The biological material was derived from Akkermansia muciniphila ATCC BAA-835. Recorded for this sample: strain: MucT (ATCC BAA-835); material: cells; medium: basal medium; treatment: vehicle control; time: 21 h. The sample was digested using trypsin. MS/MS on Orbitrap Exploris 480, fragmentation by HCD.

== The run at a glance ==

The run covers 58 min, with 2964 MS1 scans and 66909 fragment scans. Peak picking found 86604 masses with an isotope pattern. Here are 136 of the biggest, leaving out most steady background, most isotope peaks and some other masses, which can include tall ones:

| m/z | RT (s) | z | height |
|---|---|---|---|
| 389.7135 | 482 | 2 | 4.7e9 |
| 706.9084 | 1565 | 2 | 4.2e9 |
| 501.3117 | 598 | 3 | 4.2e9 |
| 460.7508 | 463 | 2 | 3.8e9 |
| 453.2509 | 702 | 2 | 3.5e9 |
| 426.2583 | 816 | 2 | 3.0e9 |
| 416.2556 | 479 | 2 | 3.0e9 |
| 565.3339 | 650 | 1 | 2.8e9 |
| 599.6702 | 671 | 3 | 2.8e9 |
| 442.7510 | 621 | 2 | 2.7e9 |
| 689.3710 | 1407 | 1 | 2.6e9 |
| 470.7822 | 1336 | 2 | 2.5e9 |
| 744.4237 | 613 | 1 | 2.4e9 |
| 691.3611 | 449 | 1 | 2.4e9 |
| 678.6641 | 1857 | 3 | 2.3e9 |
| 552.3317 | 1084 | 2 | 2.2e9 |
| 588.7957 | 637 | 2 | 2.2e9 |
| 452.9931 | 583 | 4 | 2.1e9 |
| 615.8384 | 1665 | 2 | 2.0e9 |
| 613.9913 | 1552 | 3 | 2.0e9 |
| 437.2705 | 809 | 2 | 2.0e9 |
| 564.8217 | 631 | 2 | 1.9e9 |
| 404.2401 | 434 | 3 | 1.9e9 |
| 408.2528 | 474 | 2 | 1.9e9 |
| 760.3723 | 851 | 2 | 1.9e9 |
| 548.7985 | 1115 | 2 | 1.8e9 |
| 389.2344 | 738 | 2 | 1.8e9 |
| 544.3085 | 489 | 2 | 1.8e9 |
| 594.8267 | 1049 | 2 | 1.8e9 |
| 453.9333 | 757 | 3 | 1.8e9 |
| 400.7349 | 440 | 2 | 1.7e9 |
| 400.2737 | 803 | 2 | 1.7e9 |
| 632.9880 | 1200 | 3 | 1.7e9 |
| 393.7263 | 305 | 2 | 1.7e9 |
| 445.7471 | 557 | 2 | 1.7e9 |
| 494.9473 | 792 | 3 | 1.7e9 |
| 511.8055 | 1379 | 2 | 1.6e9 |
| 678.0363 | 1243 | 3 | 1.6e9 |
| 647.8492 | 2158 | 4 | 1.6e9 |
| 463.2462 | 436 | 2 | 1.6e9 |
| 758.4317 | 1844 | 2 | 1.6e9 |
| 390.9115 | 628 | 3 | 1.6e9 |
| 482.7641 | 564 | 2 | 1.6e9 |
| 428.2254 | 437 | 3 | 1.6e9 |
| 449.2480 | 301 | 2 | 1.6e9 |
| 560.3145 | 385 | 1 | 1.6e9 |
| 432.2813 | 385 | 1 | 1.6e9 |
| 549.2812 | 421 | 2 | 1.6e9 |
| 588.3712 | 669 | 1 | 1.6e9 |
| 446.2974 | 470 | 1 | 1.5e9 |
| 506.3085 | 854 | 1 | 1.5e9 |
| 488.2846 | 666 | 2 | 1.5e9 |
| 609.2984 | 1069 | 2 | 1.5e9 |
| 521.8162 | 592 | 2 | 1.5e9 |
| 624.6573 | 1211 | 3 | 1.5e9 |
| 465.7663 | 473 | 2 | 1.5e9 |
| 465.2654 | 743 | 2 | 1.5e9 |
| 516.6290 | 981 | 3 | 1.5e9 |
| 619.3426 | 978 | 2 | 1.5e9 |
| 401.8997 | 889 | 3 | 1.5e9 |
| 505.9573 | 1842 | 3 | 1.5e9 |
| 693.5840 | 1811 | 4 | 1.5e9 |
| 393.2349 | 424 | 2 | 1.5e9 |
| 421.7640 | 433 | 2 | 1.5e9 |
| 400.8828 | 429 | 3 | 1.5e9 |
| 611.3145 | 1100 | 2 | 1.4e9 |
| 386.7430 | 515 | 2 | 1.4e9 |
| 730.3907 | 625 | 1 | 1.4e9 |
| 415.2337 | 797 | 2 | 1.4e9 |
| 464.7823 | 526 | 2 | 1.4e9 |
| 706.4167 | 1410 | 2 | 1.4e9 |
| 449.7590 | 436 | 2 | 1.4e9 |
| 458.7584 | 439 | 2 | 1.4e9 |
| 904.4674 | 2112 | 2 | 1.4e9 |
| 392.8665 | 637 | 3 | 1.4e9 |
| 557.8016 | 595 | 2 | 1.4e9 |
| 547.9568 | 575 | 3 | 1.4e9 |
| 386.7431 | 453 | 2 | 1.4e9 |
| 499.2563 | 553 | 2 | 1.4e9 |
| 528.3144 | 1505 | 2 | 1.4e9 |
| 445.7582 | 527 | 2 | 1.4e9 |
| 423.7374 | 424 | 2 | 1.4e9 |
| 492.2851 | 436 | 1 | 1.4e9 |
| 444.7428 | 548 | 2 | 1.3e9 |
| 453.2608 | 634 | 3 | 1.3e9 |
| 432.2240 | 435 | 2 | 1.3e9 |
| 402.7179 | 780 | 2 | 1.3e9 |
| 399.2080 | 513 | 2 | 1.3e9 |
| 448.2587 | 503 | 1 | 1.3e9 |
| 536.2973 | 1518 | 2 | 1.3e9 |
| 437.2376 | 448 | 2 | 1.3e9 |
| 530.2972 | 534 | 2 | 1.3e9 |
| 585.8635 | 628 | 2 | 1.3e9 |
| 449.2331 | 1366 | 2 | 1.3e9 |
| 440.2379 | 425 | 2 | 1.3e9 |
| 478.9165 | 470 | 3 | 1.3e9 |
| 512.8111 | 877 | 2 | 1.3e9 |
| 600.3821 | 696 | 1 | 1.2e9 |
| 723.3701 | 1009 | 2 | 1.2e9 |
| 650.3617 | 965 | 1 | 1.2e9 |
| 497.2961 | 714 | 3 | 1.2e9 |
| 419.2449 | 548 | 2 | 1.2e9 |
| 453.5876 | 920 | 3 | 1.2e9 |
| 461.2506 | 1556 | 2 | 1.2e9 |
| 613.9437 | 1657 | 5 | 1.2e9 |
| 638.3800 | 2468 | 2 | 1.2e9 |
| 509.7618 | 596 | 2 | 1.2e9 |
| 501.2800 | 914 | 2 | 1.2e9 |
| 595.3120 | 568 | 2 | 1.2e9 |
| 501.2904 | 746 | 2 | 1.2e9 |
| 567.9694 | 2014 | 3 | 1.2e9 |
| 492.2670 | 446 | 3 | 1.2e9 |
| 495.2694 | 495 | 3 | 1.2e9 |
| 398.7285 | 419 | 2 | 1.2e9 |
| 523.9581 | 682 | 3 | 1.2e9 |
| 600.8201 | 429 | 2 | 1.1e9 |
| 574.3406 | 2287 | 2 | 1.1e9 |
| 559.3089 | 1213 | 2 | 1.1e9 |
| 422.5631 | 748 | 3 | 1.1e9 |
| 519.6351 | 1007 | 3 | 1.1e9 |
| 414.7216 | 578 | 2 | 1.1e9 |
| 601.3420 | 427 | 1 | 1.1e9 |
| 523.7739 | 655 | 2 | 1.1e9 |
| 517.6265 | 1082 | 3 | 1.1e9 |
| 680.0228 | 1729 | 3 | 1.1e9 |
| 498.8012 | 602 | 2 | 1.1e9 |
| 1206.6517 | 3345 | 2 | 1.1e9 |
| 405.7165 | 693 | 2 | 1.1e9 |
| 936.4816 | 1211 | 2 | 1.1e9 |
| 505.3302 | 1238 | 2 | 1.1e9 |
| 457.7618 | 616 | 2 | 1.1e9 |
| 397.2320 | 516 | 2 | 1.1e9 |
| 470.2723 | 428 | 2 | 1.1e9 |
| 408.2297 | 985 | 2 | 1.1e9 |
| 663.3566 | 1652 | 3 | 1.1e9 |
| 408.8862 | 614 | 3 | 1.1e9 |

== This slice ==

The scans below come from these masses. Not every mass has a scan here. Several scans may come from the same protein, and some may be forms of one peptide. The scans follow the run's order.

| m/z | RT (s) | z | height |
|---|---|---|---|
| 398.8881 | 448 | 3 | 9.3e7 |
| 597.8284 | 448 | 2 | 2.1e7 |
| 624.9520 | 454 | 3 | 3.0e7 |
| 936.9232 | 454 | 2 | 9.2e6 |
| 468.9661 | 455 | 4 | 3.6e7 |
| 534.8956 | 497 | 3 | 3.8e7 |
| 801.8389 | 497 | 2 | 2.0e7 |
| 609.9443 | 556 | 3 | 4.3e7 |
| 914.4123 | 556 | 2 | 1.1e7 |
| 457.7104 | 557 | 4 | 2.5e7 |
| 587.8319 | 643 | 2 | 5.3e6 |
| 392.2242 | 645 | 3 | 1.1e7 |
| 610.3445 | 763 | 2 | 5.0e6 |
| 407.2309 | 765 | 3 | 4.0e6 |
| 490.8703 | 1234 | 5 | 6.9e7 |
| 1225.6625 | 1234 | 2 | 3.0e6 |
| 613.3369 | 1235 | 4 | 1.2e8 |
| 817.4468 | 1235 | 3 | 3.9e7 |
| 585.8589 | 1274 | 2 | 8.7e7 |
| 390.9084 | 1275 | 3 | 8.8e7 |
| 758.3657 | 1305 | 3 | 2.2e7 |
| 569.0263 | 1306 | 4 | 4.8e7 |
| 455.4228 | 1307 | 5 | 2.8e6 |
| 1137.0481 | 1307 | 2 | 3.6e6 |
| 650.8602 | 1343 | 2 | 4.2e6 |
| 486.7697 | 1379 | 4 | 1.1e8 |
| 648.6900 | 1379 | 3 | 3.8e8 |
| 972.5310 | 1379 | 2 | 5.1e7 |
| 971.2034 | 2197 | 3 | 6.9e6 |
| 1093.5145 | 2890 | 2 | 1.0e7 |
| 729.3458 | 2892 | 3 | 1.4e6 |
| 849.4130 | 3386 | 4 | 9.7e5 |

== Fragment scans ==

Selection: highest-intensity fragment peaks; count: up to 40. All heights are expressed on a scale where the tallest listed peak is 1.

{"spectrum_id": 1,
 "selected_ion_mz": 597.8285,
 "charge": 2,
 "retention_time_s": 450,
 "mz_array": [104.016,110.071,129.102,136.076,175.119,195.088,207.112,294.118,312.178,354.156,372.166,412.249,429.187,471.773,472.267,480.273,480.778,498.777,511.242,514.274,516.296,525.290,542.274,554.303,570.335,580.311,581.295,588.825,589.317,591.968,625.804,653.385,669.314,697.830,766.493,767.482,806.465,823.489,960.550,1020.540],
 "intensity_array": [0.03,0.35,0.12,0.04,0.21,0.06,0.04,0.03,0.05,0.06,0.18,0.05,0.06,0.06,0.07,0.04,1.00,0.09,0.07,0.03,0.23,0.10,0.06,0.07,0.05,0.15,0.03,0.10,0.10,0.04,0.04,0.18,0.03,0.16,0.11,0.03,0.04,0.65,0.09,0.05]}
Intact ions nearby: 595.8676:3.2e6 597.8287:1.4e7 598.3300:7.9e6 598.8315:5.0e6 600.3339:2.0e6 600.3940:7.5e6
Candidate: YAHGLKNVHR
Estimated probability: 99%
From: N-acetylglucosamine-6-phosphate deacetylase (Amuc_0948, B2UQP5)
Ion assignments:
480.778  y8^2
823.489  y7
110.071  Imm-H
516.296  y9^2
175.119  y1
372.166  b3
653.385  y5
525.290  y4
588.825  prec-H2O^2
589.317  prec-NH3^2
960.550  y8
472.267  y8-NH3^2
195.088  HG internal
429.187  b4
542.274  b5
354.156  b3-H2O
412.249  y7^2
1020.540  b9
312.178  y2
806.465  y7-NH3
136.076  Imm-Y
207.112  a2
514.274  a5

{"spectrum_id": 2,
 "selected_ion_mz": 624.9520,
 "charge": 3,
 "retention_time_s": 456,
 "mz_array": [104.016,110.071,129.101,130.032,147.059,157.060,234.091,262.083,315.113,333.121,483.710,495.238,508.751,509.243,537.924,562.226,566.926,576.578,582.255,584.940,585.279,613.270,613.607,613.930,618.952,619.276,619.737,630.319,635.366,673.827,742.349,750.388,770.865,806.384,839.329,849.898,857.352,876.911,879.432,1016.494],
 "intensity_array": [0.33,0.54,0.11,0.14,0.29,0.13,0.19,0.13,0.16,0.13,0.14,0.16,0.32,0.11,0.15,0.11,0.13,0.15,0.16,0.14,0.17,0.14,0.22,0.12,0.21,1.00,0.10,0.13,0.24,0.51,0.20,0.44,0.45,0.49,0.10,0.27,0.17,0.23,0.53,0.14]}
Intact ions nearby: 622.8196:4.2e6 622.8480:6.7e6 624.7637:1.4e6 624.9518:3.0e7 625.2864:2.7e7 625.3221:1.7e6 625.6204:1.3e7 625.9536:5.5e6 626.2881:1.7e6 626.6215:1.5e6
Candidate: C[Propionamide]SAGHSAATHEDFNRAK
Estimated probability: 90%
From: N-acetylglucosamine-6-phosphate deacetylase (Amuc_0948, B2UQP5)
Ion assignments:
619.276  prec-NH3^3
110.071  Imm-H
879.432  y7
673.827  y12^2
806.384  y15^2
770.865  y14^2
750.388  y6
508.751  y8^2
147.059  a1
849.898  y16^2
635.366  y5
618.952  prec-H2O^3
742.349  y13^2
234.091  a2
857.352  b9
315.113  b3-H2O
537.924  y15^3
1016.494  y8
333.121  b3
630.319  y11^2
262.083  b2
129.101  y1-H2O
562.226  b11^2
619.737  b12^2

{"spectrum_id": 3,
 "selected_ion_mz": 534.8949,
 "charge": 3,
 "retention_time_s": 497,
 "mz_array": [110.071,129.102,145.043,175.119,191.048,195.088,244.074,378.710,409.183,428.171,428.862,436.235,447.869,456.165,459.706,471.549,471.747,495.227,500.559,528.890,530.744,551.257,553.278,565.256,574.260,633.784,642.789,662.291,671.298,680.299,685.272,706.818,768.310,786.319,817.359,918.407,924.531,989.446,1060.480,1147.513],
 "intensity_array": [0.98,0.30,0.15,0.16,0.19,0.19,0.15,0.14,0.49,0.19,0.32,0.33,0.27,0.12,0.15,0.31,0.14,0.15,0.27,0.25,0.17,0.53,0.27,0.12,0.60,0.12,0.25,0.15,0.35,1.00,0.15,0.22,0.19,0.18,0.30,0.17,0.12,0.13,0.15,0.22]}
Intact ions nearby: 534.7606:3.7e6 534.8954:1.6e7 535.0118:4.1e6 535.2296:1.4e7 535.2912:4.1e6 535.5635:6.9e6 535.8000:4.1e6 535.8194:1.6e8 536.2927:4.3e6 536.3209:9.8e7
Compared with scan 2, this peptide measures about 270.17 Da lighter. Shifted by that mass, divided by the ion's charge: that scan's y11^2 to 495.227 (y8^2 here), y15^2 to 671.298 (y12^2 here), y15^3 to 447.869 (y12^3 here).
Candidate: CSAGHSAATHEDFNR
Estimated probability: 99%
From: N-acetylglucosamine-6-phosphate deacetylase (Amuc_0948, B2UQP5)
Ion assignments:
680.299  y5
110.071  Imm-H
574.260  y10^2
551.257  y4
409.183  y6^2
671.298  y12^2
436.235  y3
471.549  y13^3
817.359  y6
500.559  y14^3
447.869  y12^3
528.890  prec-H2O^3
642.789  y11^2
1147.513  y10
706.818  y13^2
768.310  b9-H2O
191.048  b2
428.171  a5
195.088  GH internal
786.319  b9
530.744  y9^2
918.407  y7
175.119  y1
1060.480  y9
244.074  b3-H2O
662.291  y5-H2O
495.227  y8^2
685.272  b8
459.706  y7^2
989.446  y8
456.165  b5
633.784  y11-H2O^2
565.256  y10-H2O^2

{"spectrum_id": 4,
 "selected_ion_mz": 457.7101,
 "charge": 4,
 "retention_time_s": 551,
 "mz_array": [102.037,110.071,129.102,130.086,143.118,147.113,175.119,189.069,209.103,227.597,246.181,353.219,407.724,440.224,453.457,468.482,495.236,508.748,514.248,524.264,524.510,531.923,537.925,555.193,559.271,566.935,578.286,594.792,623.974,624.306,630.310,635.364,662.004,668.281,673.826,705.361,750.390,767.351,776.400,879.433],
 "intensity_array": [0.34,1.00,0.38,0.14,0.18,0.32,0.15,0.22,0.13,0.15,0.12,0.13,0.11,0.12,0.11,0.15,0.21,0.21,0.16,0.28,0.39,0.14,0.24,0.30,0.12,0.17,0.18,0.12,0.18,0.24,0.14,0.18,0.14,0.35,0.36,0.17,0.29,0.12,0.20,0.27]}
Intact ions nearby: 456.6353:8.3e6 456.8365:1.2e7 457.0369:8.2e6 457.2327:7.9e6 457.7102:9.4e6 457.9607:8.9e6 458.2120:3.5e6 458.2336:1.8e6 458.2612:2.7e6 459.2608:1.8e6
Against scan 2, this peptide measures about 45.02 Da lighter. Recurring here: scan 2's y5, y6, y7, y8^2, y11^2, y12^2 and y15^3.
Candidate: [Delta:H(2)C(2)]-CSAGHSAATHEDFNRAK
Estimated probability: 85%
From: N-acetylglucosamine-6-phosphate deacetylase (Amuc_0948, B2UQP5)
Ion assignments:
110.071  Imm-H
129.102  y1-H2O
673.826  y12^2
102.037  a1
147.113  y1
750.390  y6
879.433  y7
537.925  y15^3
189.069  a2
495.236  y13^3
508.748  y8^2
635.364  y5
566.935  y16^3
514.248  y14^3
630.310  y11^2
130.086  y1-NH3
594.792  y10^2
559.271  y9^2
440.224  y7^2
453.457  prec-NH3^4

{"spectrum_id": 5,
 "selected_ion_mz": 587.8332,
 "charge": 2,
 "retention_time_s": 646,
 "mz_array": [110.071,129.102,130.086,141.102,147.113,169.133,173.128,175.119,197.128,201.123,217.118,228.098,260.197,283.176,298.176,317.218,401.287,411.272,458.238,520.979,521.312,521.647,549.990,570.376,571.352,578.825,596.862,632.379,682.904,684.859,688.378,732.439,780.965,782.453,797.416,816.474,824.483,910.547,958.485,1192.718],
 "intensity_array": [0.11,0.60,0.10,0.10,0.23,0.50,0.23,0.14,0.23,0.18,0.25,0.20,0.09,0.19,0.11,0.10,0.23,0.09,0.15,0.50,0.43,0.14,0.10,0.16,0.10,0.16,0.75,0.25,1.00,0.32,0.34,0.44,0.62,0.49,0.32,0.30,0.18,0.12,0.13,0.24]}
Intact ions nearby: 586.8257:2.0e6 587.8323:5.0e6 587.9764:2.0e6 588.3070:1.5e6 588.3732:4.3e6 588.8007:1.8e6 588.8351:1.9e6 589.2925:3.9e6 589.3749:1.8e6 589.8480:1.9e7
Candidate: GSTLKYAHGLK
Estimated probability: 99%
From: N-acetylglucosamine-6-phosphate deacetylase (Amuc_0948, B2UQP5)
Ion assignments:
129.102  y1-H2O
688.378  y6
816.474  y7
147.113  y1
228.098  b3-H2O
578.825  prec-H2O^2
458.238  b9^2
110.071  Imm-H
317.218  y3
130.086  y1-NH3
260.197  y2

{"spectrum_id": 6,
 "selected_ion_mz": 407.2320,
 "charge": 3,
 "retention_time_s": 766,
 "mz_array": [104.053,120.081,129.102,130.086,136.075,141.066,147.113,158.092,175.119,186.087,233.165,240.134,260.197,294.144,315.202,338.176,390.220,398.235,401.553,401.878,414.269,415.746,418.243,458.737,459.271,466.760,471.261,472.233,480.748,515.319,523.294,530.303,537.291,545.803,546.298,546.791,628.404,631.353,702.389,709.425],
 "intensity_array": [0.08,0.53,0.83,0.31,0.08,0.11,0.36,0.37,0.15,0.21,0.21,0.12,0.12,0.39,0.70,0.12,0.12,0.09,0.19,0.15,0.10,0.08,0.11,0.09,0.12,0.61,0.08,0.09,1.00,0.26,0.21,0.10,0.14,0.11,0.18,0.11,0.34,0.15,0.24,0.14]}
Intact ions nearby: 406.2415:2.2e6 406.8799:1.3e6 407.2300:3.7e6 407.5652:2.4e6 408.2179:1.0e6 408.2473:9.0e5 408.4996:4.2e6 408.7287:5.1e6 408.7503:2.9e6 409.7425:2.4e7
Candidate: FIEKATANGIR
Estimated probability: 99%
From: N-acetylglucosamine-6-phosphate deacetylase (Amuc_0948, B2UQP5)
Ion assignments:
120.081  Imm-F
158.092  y1-NH3
702.389  y7
233.165  a2
401.553  prec-NH3^3
175.119  y1
631.353  y6
459.271  y4
530.303  y5
415.746  y8^2
471.261  y9-H2O^2

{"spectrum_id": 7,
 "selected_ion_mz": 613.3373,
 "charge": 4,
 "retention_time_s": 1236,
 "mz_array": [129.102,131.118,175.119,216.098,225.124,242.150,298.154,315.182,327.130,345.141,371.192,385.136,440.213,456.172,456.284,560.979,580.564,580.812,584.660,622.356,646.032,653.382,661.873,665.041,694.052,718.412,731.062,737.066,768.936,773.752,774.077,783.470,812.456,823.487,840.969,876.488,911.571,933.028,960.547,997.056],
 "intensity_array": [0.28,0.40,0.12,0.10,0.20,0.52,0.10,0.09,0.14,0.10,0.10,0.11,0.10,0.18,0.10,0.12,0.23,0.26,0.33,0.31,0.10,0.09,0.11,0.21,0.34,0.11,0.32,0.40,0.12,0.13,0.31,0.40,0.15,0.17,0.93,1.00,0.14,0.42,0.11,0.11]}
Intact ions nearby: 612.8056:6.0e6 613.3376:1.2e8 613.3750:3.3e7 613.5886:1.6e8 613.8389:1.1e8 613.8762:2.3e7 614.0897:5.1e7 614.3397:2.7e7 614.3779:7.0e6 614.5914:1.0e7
Against scan 1, the neutral mass is about 1255.68 Da heavier. Recurring here: scan 1's y1, y5, y7 and y8.
Candidate: LQESGALAGSTLKYAHGLKNVHR
Estimated probability: 99%
From: N-acetylglucosamine-6-phosphate deacetylase (Amuc_0948, B2UQP5)
Ion assignments:
876.488  y16^2
840.969  y15^2
242.150  b2
933.028  y17^2
737.066  y21^3
694.052  y20^3
584.660  y16^3
622.356  y17^3
665.041  y19^3
225.124  b2-NH3
823.487  y7
812.456  y14^2
327.130  QES-H2O internal
175.119  y1
768.936  y13^2
560.979  y15^3
960.547  y8
661.873  y11^2
718.412  y12^2
997.056  y19^2
345.141  QES internal
646.032  y18^3
371.192  b3
216.098  SGA internal
440.213  b4-H2O
653.382  y5

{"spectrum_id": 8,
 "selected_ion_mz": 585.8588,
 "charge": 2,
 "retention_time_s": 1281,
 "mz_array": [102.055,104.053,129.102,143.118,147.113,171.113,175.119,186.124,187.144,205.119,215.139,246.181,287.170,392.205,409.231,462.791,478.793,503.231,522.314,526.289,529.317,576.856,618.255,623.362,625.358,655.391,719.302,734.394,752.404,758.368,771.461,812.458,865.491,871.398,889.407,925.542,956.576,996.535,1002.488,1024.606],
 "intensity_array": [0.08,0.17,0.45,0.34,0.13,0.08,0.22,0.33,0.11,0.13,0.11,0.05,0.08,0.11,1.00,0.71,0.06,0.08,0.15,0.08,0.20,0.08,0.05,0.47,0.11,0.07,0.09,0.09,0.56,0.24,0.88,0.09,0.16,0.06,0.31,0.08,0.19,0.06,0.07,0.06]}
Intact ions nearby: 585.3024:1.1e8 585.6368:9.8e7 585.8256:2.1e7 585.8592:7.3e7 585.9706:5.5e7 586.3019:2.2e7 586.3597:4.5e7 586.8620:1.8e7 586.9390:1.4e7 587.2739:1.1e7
Candidate: LTGKPLSDLVK
Estimated probability: 99%
From: N-acetylglucosamine-6-phosphate deacetylase (Amuc_0948, B2UQP5)
Ion assignments:
771.461  y7
129.102  y1-H2O
529.317  y10^2
956.576  y9
147.113  y1
187.144  a2
215.139  b2
625.358  PLSDLV internal
812.458  b8
925.542  b9
287.170  TGK internal
526.289  PLSDL internal
576.856  prec-H2O^2
478.793  y9^2
1024.606  b10
246.181  y2
Probable second peptide in the scan: GITDKDGAMIETIPHR/3 at m/z 585.30, with b2 171.113, y1 175.119, y3 409.231, y4 522.314, y5 623.362, y6 752.404, b8 758.368, y7 865.491, b9 889.407, y8 996.535, b10 1002.488

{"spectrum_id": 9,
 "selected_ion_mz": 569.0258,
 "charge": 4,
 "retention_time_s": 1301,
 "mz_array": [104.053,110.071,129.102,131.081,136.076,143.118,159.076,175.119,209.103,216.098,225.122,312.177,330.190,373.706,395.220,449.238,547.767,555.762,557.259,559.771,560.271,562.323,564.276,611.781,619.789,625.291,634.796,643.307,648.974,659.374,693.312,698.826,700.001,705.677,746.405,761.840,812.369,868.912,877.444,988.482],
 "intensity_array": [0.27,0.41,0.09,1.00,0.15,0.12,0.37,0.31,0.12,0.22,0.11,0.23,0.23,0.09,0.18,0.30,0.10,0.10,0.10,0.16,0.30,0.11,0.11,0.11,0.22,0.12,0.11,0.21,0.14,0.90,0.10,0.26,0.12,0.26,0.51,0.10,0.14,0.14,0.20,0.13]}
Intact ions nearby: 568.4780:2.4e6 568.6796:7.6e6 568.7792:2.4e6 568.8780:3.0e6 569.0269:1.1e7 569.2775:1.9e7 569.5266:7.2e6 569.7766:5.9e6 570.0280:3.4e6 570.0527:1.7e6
Candidate: SAGLAHLTHYCNQMSPLHHR
Estimated probability: 99%
From: N-acetylglucosamine-6-phosphate deacetylase (Amuc_0948, B2UQP5)
Ion assignments:
131.081  a2
659.374  y5
746.405  y6
110.071  Imm-H
159.076  b2
175.119  y1
560.271  y9^2
449.238  y3
104.053  Imm-M
705.677  y18^3
698.826  b13^2
330.190  y5^2
312.177  y2
216.098  b3
877.444  y7
136.076  Imm-Y
648.974  y16^3
812.369  y13^2
868.912  y14^2
988.482  y8-NH3
625.291  y15^3
209.103  AH internal
562.323  y4
611.781  y10^2
634.796  b12^2
225.122  y3^2
693.312  y11^2
761.840  y12^2
373.706  y6^2

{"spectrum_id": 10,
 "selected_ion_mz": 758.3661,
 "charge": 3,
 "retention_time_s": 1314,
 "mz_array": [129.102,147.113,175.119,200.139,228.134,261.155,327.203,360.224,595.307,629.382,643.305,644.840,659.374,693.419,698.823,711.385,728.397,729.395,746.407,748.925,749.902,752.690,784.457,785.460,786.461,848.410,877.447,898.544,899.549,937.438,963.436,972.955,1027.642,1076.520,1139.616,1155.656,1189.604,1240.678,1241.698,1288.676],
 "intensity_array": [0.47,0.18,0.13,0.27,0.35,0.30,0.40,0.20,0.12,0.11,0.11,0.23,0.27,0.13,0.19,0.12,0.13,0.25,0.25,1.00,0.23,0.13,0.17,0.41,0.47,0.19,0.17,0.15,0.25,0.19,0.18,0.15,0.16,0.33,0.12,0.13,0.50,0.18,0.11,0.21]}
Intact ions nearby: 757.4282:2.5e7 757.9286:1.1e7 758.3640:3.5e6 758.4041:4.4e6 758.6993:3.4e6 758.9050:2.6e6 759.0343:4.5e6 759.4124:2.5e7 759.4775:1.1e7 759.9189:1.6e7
Same neutral mass as scan 9, at another charge and at about the same time. Shared peaks include that scan's b13^2, y1, y5, y6 and y7.
Candidate: SAGLAHLTHYCNQMSPLHHR
Estimated probability: 90%
From: N-acetylglucosamine-6-phosphate deacetylase (Amuc_0948, B2UQP5)
Ion assignments:
659.374  y5
746.407  y6
937.438  y15^2
698.823  b13^2
877.447  y7
972.955  y16^2
728.397  y6-H2O
752.690  prec-NH3^3
175.119  y1
Probable second peptide in the scan: NLVIIDAREDTEK/2 at m/z 758.40, with y1 147.113, b2 228.134, b3 327.203, y7 848.410, y8 963.436, y9 1076.520, y10 1189.604, y11 1288.676

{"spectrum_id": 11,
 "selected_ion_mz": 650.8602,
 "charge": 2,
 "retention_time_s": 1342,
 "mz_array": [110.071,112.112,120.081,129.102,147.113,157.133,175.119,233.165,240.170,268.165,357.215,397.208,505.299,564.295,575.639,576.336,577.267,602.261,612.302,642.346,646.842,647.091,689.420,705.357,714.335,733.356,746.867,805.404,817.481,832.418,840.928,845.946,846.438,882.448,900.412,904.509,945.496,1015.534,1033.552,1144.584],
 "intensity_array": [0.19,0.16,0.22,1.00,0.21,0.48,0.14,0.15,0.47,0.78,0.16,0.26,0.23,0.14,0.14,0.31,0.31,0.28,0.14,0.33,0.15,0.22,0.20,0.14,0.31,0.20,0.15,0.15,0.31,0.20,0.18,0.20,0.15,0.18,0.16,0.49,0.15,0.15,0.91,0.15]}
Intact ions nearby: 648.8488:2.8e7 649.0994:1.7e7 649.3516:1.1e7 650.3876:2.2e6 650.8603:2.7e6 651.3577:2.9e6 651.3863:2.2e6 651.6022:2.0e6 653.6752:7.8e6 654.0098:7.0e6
Candidate: [Delta:H(2)C(2)]-LQESGALAGSTLK
Estimated probability: 90%
From: N-acetylglucosamine-6-phosphate deacetylase (Amuc_0948, B2UQP5)
Ion assignments:
129.102  y1-H2O
1033.552  y11
268.165  b2
904.509  y10
240.170  a2
642.346  prec-NH3^2
576.336  y6
817.481  y9
397.208  b3
505.299  y5
147.113  y1
689.420  y7
112.112  a1
1015.534  y11-H2O
1144.584  y12-NH3
612.302  b6

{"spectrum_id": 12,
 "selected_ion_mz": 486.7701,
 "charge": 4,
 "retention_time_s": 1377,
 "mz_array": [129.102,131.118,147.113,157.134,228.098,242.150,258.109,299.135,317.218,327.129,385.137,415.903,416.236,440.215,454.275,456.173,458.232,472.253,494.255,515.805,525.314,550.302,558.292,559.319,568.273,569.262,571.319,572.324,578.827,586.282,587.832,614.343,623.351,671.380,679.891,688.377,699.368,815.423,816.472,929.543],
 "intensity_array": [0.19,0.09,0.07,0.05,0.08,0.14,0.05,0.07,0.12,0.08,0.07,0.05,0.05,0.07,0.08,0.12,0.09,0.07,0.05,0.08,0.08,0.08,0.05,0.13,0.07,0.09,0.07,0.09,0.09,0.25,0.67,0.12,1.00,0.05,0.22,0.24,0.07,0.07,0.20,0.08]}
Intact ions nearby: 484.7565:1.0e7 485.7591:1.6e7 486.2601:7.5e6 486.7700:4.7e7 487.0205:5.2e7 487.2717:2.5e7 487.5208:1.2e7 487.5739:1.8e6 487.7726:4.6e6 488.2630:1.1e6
Relative to scan 7, the neutral mass is about 506.27 Da lighter. Recurring here: that scan's b2. Moved by the same mass, divided by the ion's charge: that scan's y5 to 147.113 (y1 here), y7 to 317.218 (y3 here), y8 to 454.275 (y4 here), y13^2 to 515.805 (y9^2 here), y14^2 to 559.319 (y10^2 here).
Candidate: LQESGALAGSTLKYAHGLK
Estimated probability: 99%
From: N-acetylglucosamine-6-phosphate deacetylase (Amuc_0948, B2UQP5)
Ion assignments:
623.351  y12^2
587.832  y11^2
586.282  b6
688.377  y6
679.891  y13^2
816.472  y7
129.102  y1-H2O
242.150  b2
559.319  y10^2
614.343  y12-H2O^2
317.218  y3
578.827  y11-H2O^2
515.805  y9^2
454.275  y4
525.314  y5
147.113  y1
568.273  b6-H2O
699.368  b7
440.215  b4-H2O
258.109  QE internal
671.380  y13-NH3^2
416.236  y12^3+i
558.292  a6
415.903  y12^3

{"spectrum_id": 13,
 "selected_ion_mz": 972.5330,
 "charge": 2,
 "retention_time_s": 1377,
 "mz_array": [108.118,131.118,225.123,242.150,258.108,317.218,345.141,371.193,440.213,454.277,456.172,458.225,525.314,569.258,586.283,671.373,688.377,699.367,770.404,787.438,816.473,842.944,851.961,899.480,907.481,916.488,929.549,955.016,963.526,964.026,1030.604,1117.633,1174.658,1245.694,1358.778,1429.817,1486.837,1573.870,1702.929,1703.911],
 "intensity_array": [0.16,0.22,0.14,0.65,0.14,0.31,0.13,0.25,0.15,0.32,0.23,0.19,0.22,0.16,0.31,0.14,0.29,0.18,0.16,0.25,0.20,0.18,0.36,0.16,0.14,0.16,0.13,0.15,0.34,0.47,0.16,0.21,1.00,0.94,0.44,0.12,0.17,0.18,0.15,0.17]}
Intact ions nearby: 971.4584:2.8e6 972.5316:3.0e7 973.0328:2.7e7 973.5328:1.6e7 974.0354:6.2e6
The same neutral mass as scan 12, in a different charge state and at about the same time. The peaks in common include that scan's b2, b6, b7, y3, y4, y5, y6 and y7.
Candidate: LQESGALAGSTLKYAHGLK
Estimated probability: 99%
From: N-acetylglucosamine-6-phosphate deacetylase (Amuc_0948, B2UQP5)
Ion assignments:
1174.658  y11
1245.694  y12
242.150  b2
964.026  prec-NH3^2
1358.778  y13
851.961  y17^2
963.526  prec-H2O^2
454.277  y4
586.283  b6
317.218  y3
688.377  y6
371.193  b3
787.438  y16^2
525.314  y5
1117.633  y10
816.473  y7
458.225  b4
1573.870  y16
699.367  b7
1486.837  y15
569.258  b6-NH3
770.404  b8
1030.604  y9
899.480  b18^2
440.213  b4-H2O
225.123  b2-NH3
671.373  y13-NH3^2
907.481  y18-NH3^2
258.108  QE internal
929.549  y8
345.141  QES internal
1429.817  y14

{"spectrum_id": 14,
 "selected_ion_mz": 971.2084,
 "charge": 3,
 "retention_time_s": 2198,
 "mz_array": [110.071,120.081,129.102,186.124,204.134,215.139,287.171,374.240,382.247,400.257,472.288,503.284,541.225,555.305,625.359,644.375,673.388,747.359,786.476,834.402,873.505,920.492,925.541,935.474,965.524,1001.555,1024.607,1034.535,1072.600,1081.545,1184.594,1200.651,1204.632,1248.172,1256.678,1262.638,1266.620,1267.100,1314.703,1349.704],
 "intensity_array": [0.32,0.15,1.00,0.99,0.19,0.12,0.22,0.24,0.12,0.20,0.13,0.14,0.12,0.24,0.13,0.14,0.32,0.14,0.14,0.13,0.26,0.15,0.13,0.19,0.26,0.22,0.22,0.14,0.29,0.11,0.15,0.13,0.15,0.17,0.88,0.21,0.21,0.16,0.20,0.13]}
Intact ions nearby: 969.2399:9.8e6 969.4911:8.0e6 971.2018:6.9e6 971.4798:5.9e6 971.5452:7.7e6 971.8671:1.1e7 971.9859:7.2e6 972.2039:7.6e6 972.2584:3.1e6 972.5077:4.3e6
Against scan 8, the neutral mass is about 1740.90 Da heavier. Shared peaks include that scan's b2, b9 and b10.
Candidate: LTGKPLSDLVKATSWNQAQSLGLEGLGK
Estimated probability: 90%
From: N-acetylglucosamine-6-phosphate deacetylase (Amuc_0948, B2UQP5)
Ion assignments:
129.102  y1-H2O
186.124  y2-H2O
1256.678  y24^2
673.388  y7
1072.600  y11
965.524  prec-NH3^3
873.505  y9
374.240  y4
287.171  TGK internal
1001.555  y10
1024.607  b10
1314.703  y13
400.257  b4
204.134  y2
1248.172  y24-NH3^2
920.492  b17^2
786.476  y8
503.284  y5
925.541  b9
1200.651  y12
625.359  PLSDLV internal
382.247  b4-H2O
215.139  b2

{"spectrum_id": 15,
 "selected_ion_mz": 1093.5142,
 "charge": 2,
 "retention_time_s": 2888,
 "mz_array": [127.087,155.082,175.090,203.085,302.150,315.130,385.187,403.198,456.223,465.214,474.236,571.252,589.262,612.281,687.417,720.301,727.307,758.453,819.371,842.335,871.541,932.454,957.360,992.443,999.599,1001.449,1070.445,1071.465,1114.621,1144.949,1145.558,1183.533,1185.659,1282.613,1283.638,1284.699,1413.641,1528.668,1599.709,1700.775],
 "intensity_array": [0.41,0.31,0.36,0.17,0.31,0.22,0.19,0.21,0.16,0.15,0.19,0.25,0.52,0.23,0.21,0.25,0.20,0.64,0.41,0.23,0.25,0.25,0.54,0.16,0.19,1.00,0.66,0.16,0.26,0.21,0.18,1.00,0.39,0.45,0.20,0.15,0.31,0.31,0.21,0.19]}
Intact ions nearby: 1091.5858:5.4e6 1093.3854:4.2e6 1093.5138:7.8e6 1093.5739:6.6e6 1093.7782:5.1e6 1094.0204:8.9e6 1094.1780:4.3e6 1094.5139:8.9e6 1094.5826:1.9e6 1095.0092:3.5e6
Candidate: IAPGFTADMVLLDDDFNTCK
Estimated probability: 99%
From: N-acetylglucosamine-6-phosphate deacetylase (Amuc_0948, B2UQP5)
Ion assignments:
1183.533  y10
1001.449  y18^2
1070.445  y9
957.360  y8
589.262  PGFTAD internal
1282.613  y11
127.087  PG-CO internal
302.150  PGF internal
155.082  PG internal
1528.668  y13
1413.641  y12
612.281  y5
842.335  y7
403.198  PGFT internal
1599.709  y14
727.307  y6
474.236  PGFTA internal
992.443  y18-H2O^2
465.214  y4

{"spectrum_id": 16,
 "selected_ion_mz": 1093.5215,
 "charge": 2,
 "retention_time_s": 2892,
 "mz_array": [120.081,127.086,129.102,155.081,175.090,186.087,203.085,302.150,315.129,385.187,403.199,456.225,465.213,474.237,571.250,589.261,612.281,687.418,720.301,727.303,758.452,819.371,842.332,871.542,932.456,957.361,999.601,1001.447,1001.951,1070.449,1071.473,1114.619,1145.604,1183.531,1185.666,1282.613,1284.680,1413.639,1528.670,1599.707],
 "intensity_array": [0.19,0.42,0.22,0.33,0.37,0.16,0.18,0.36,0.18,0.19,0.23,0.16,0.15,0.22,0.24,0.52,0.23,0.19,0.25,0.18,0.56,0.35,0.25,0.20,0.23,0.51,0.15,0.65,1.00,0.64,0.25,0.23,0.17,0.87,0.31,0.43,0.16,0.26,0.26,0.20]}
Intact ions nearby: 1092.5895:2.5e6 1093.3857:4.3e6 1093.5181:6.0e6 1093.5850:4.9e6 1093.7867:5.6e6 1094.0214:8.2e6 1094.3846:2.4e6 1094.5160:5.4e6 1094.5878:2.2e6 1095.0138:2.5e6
Same precursor as scan 15 and at about the same time. Shared peaks include that scan's y8, y9, y10, y11, y12, y13, y14 and y18^2.
Candidate: IAPGFTADMVLLDDDFNTCK
Estimated probability: 90%
From: N-acetylglucosamine-6-phosphate deacetylase (Amuc_0948, B2UQP5)
Ion assignments:
1001.951  y18^2+i
1183.531  y10
1001.447  y18^2
1070.449  y9
589.261  PGFTAD internal
957.361  y8
1282.613  y11
302.150  PGF internal
1413.639  y12
1528.670  y13
842.332  y7
403.199  PGFT internal
612.281  y5
474.237  PGFTA internal
129.102  y1-H2O
1599.707  y14
120.081  Imm-F
727.303  y6
465.213  y4

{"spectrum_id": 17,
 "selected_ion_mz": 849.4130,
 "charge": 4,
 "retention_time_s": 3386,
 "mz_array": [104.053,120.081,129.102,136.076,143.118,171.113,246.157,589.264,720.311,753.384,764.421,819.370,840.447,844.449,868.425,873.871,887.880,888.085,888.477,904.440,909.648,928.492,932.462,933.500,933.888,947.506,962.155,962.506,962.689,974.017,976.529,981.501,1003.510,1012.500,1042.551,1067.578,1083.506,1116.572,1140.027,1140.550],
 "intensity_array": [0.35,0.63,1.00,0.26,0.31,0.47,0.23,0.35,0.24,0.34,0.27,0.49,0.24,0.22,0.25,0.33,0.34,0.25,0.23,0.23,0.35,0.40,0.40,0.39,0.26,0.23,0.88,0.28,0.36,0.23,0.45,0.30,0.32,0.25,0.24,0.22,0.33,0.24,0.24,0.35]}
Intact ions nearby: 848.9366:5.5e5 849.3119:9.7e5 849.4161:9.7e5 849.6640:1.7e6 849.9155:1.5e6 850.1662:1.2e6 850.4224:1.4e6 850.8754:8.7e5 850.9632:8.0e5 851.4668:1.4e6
Candidate: IAPGFTADMVLLDDDFNTCKVFIDGVEKYSA
Estimated probability: 60%
From: N-acetylglucosamine-6-phosphate deacetylase (Amuc_0948, B2UQP5), if the peptide is right
Ion assignments:
120.081  Imm-F
104.053  Imm-M
753.384  y7
1083.506  y19^2
1003.510  b10
981.501  y9
136.076  Imm-Y
868.425  y8
1140.027  y20^2
1116.572  b11
904.440  b9

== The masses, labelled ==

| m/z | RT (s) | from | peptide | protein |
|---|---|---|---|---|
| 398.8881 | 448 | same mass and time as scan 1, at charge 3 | YAHGLKNVHR | N-acetylglucosamine-6-phosphate deacetylase (B2UQP5) |
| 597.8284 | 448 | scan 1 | YAHGLKNVHR | N-acetylglucosamine-6-phosphate deacetylase (B2UQP5) |
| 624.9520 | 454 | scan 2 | C[Propionamide]SAGHSAATHEDFNRAK | N-acetylglucosamine-6-phosphate deacetylase (B2UQP5) |
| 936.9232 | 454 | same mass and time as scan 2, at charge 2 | C[Propionamide]SAGHSAATHEDFNRAK | N-acetylglucosamine-6-phosphate deacetylase (B2UQP5) |
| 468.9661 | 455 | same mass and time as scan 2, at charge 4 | C[Propionamide]SAGHSAATHEDFNRAK | N-acetylglucosamine-6-phosphate deacetylase (B2UQP5) |
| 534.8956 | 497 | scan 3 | CSAGHSAATHEDFNR | N-acetylglucosamine-6-phosphate deacetylase (B2UQP5) |
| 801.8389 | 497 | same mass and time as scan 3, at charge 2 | CSAGHSAATHEDFNR | N-acetylglucosamine-6-phosphate deacetylase (B2UQP5) |
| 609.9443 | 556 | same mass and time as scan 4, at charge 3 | [Delta:H(2)C(2)]-CSAGHSAATHEDFNRAK | N-acetylglucosamine-6-phosphate deacetylase (B2UQP5) |
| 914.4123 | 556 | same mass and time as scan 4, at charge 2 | [Delta:H(2)C(2)]-CSAGHSAATHEDFNRAK | N-acetylglucosamine-6-phosphate deacetylase (B2UQP5) |
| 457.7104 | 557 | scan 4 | [Delta:H(2)C(2)]-CSAGHSAATHEDFNRAK | N-acetylglucosamine-6-phosphate deacetylase (B2UQP5) |
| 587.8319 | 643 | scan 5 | GSTLKYAHGLK | N-acetylglucosamine-6-phosphate deacetylase (B2UQP5) |
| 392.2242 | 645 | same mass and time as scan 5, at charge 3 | GSTLKYAHGLK | N-acetylglucosamine-6-phosphate deacetylase (B2UQP5) |
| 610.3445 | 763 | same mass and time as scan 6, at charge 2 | FIEKATANGIR | N-acetylglucosamine-6-phosphate deacetylase (B2UQP5) |
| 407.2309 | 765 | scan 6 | FIEKATANGIR | N-acetylglucosamine-6-phosphate deacetylase (B2UQP5) |
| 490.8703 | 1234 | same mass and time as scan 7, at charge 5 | LQESGALAGSTLKYAHGLKNVHR | N-acetylglucosamine-6-phosphate deacetylase (B2UQP5) |
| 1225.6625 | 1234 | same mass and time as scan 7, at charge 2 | LQESGALAGSTLKYAHGLKNVHR | N-acetylglucosamine-6-phosphate deacetylase (B2UQP5) |
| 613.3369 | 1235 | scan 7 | LQESGALAGSTLKYAHGLKNVHR | N-acetylglucosamine-6-phosphate deacetylase (B2UQP5) |
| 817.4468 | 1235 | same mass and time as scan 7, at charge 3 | LQESGALAGSTLKYAHGLKNVHR | N-acetylglucosamine-6-phosphate deacetylase (B2UQP5) |
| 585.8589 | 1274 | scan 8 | LTGKPLSDLVK | N-acetylglucosamine-6-phosphate deacetylase (B2UQP5) |
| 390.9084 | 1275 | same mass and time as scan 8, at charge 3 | LTGKPLSDLVK | N-acetylglucosamine-6-phosphate deacetylase (B2UQP5) |
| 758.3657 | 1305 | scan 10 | SAGLAHLTHYCNQMSPLHHR | N-acetylglucosamine-6-phosphate deacetylase (B2UQP5) |
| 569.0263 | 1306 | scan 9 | SAGLAHLTHYCNQMSPLHHR | N-acetylglucosamine-6-phosphate deacetylase (B2UQP5) |
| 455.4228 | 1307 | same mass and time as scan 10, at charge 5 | SAGLAHLTHYCNQMSPLHHR | N-acetylglucosamine-6-phosphate deacetylase (B2UQP5) |
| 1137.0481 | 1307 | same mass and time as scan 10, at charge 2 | SAGLAHLTHYCNQMSPLHHR | N-acetylglucosamine-6-phosphate deacetylase (B2UQP5) |
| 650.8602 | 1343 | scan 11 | [Delta:H(2)C(2)]-LQESGALAGSTLK | N-acetylglucosamine-6-phosphate deacetylase (B2UQP5) |
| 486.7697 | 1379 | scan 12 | LQESGALAGSTLKYAHGLK | N-acetylglucosamine-6-phosphate deacetylase (B2UQP5) |
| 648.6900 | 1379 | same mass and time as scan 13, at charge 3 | LQESGALAGSTLKYAHGLK | N-acetylglucosamine-6-phosphate deacetylase (B2UQP5) |
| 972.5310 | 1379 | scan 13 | LQESGALAGSTLKYAHGLK | N-acetylglucosamine-6-phosphate deacetylase (B2UQP5) |
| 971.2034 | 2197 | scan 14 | LTGKPLSDLVKATSWNQAQSLGLEGLGK | N-acetylglucosamine-6-phosphate deacetylase (B2UQP5) |
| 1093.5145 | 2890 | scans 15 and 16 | IAPGFTADMVLLDDDFNTCK | N-acetylglucosamine-6-phosphate deacetylase (B2UQP5) |
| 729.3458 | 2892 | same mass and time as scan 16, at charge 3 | IAPGFTADMVLLDDDFNTCK | N-acetylglucosamine-6-phosphate deacetylase (B2UQP5) |
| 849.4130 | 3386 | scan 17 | IAPGFTADMVLLDDDFNTCKVFIDGVEKYSA (uncertain) | N-acetylglucosamine-6-phosphate deacetylase (B2UQP5), if the peptide is right |

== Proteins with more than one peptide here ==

- Scans 1, 2, 3, 4, 5, 6, 7, 8, 9, 10, 11, 12, 13, 14, 15 and 16: 12 peptides of N-acetylglucosamine-6-phosphate deacetylase (Amuc_0948, B2UQP5). These scans cover residues 179-226 and 301-371 of its 382 residues. Scan 17 may belong here too.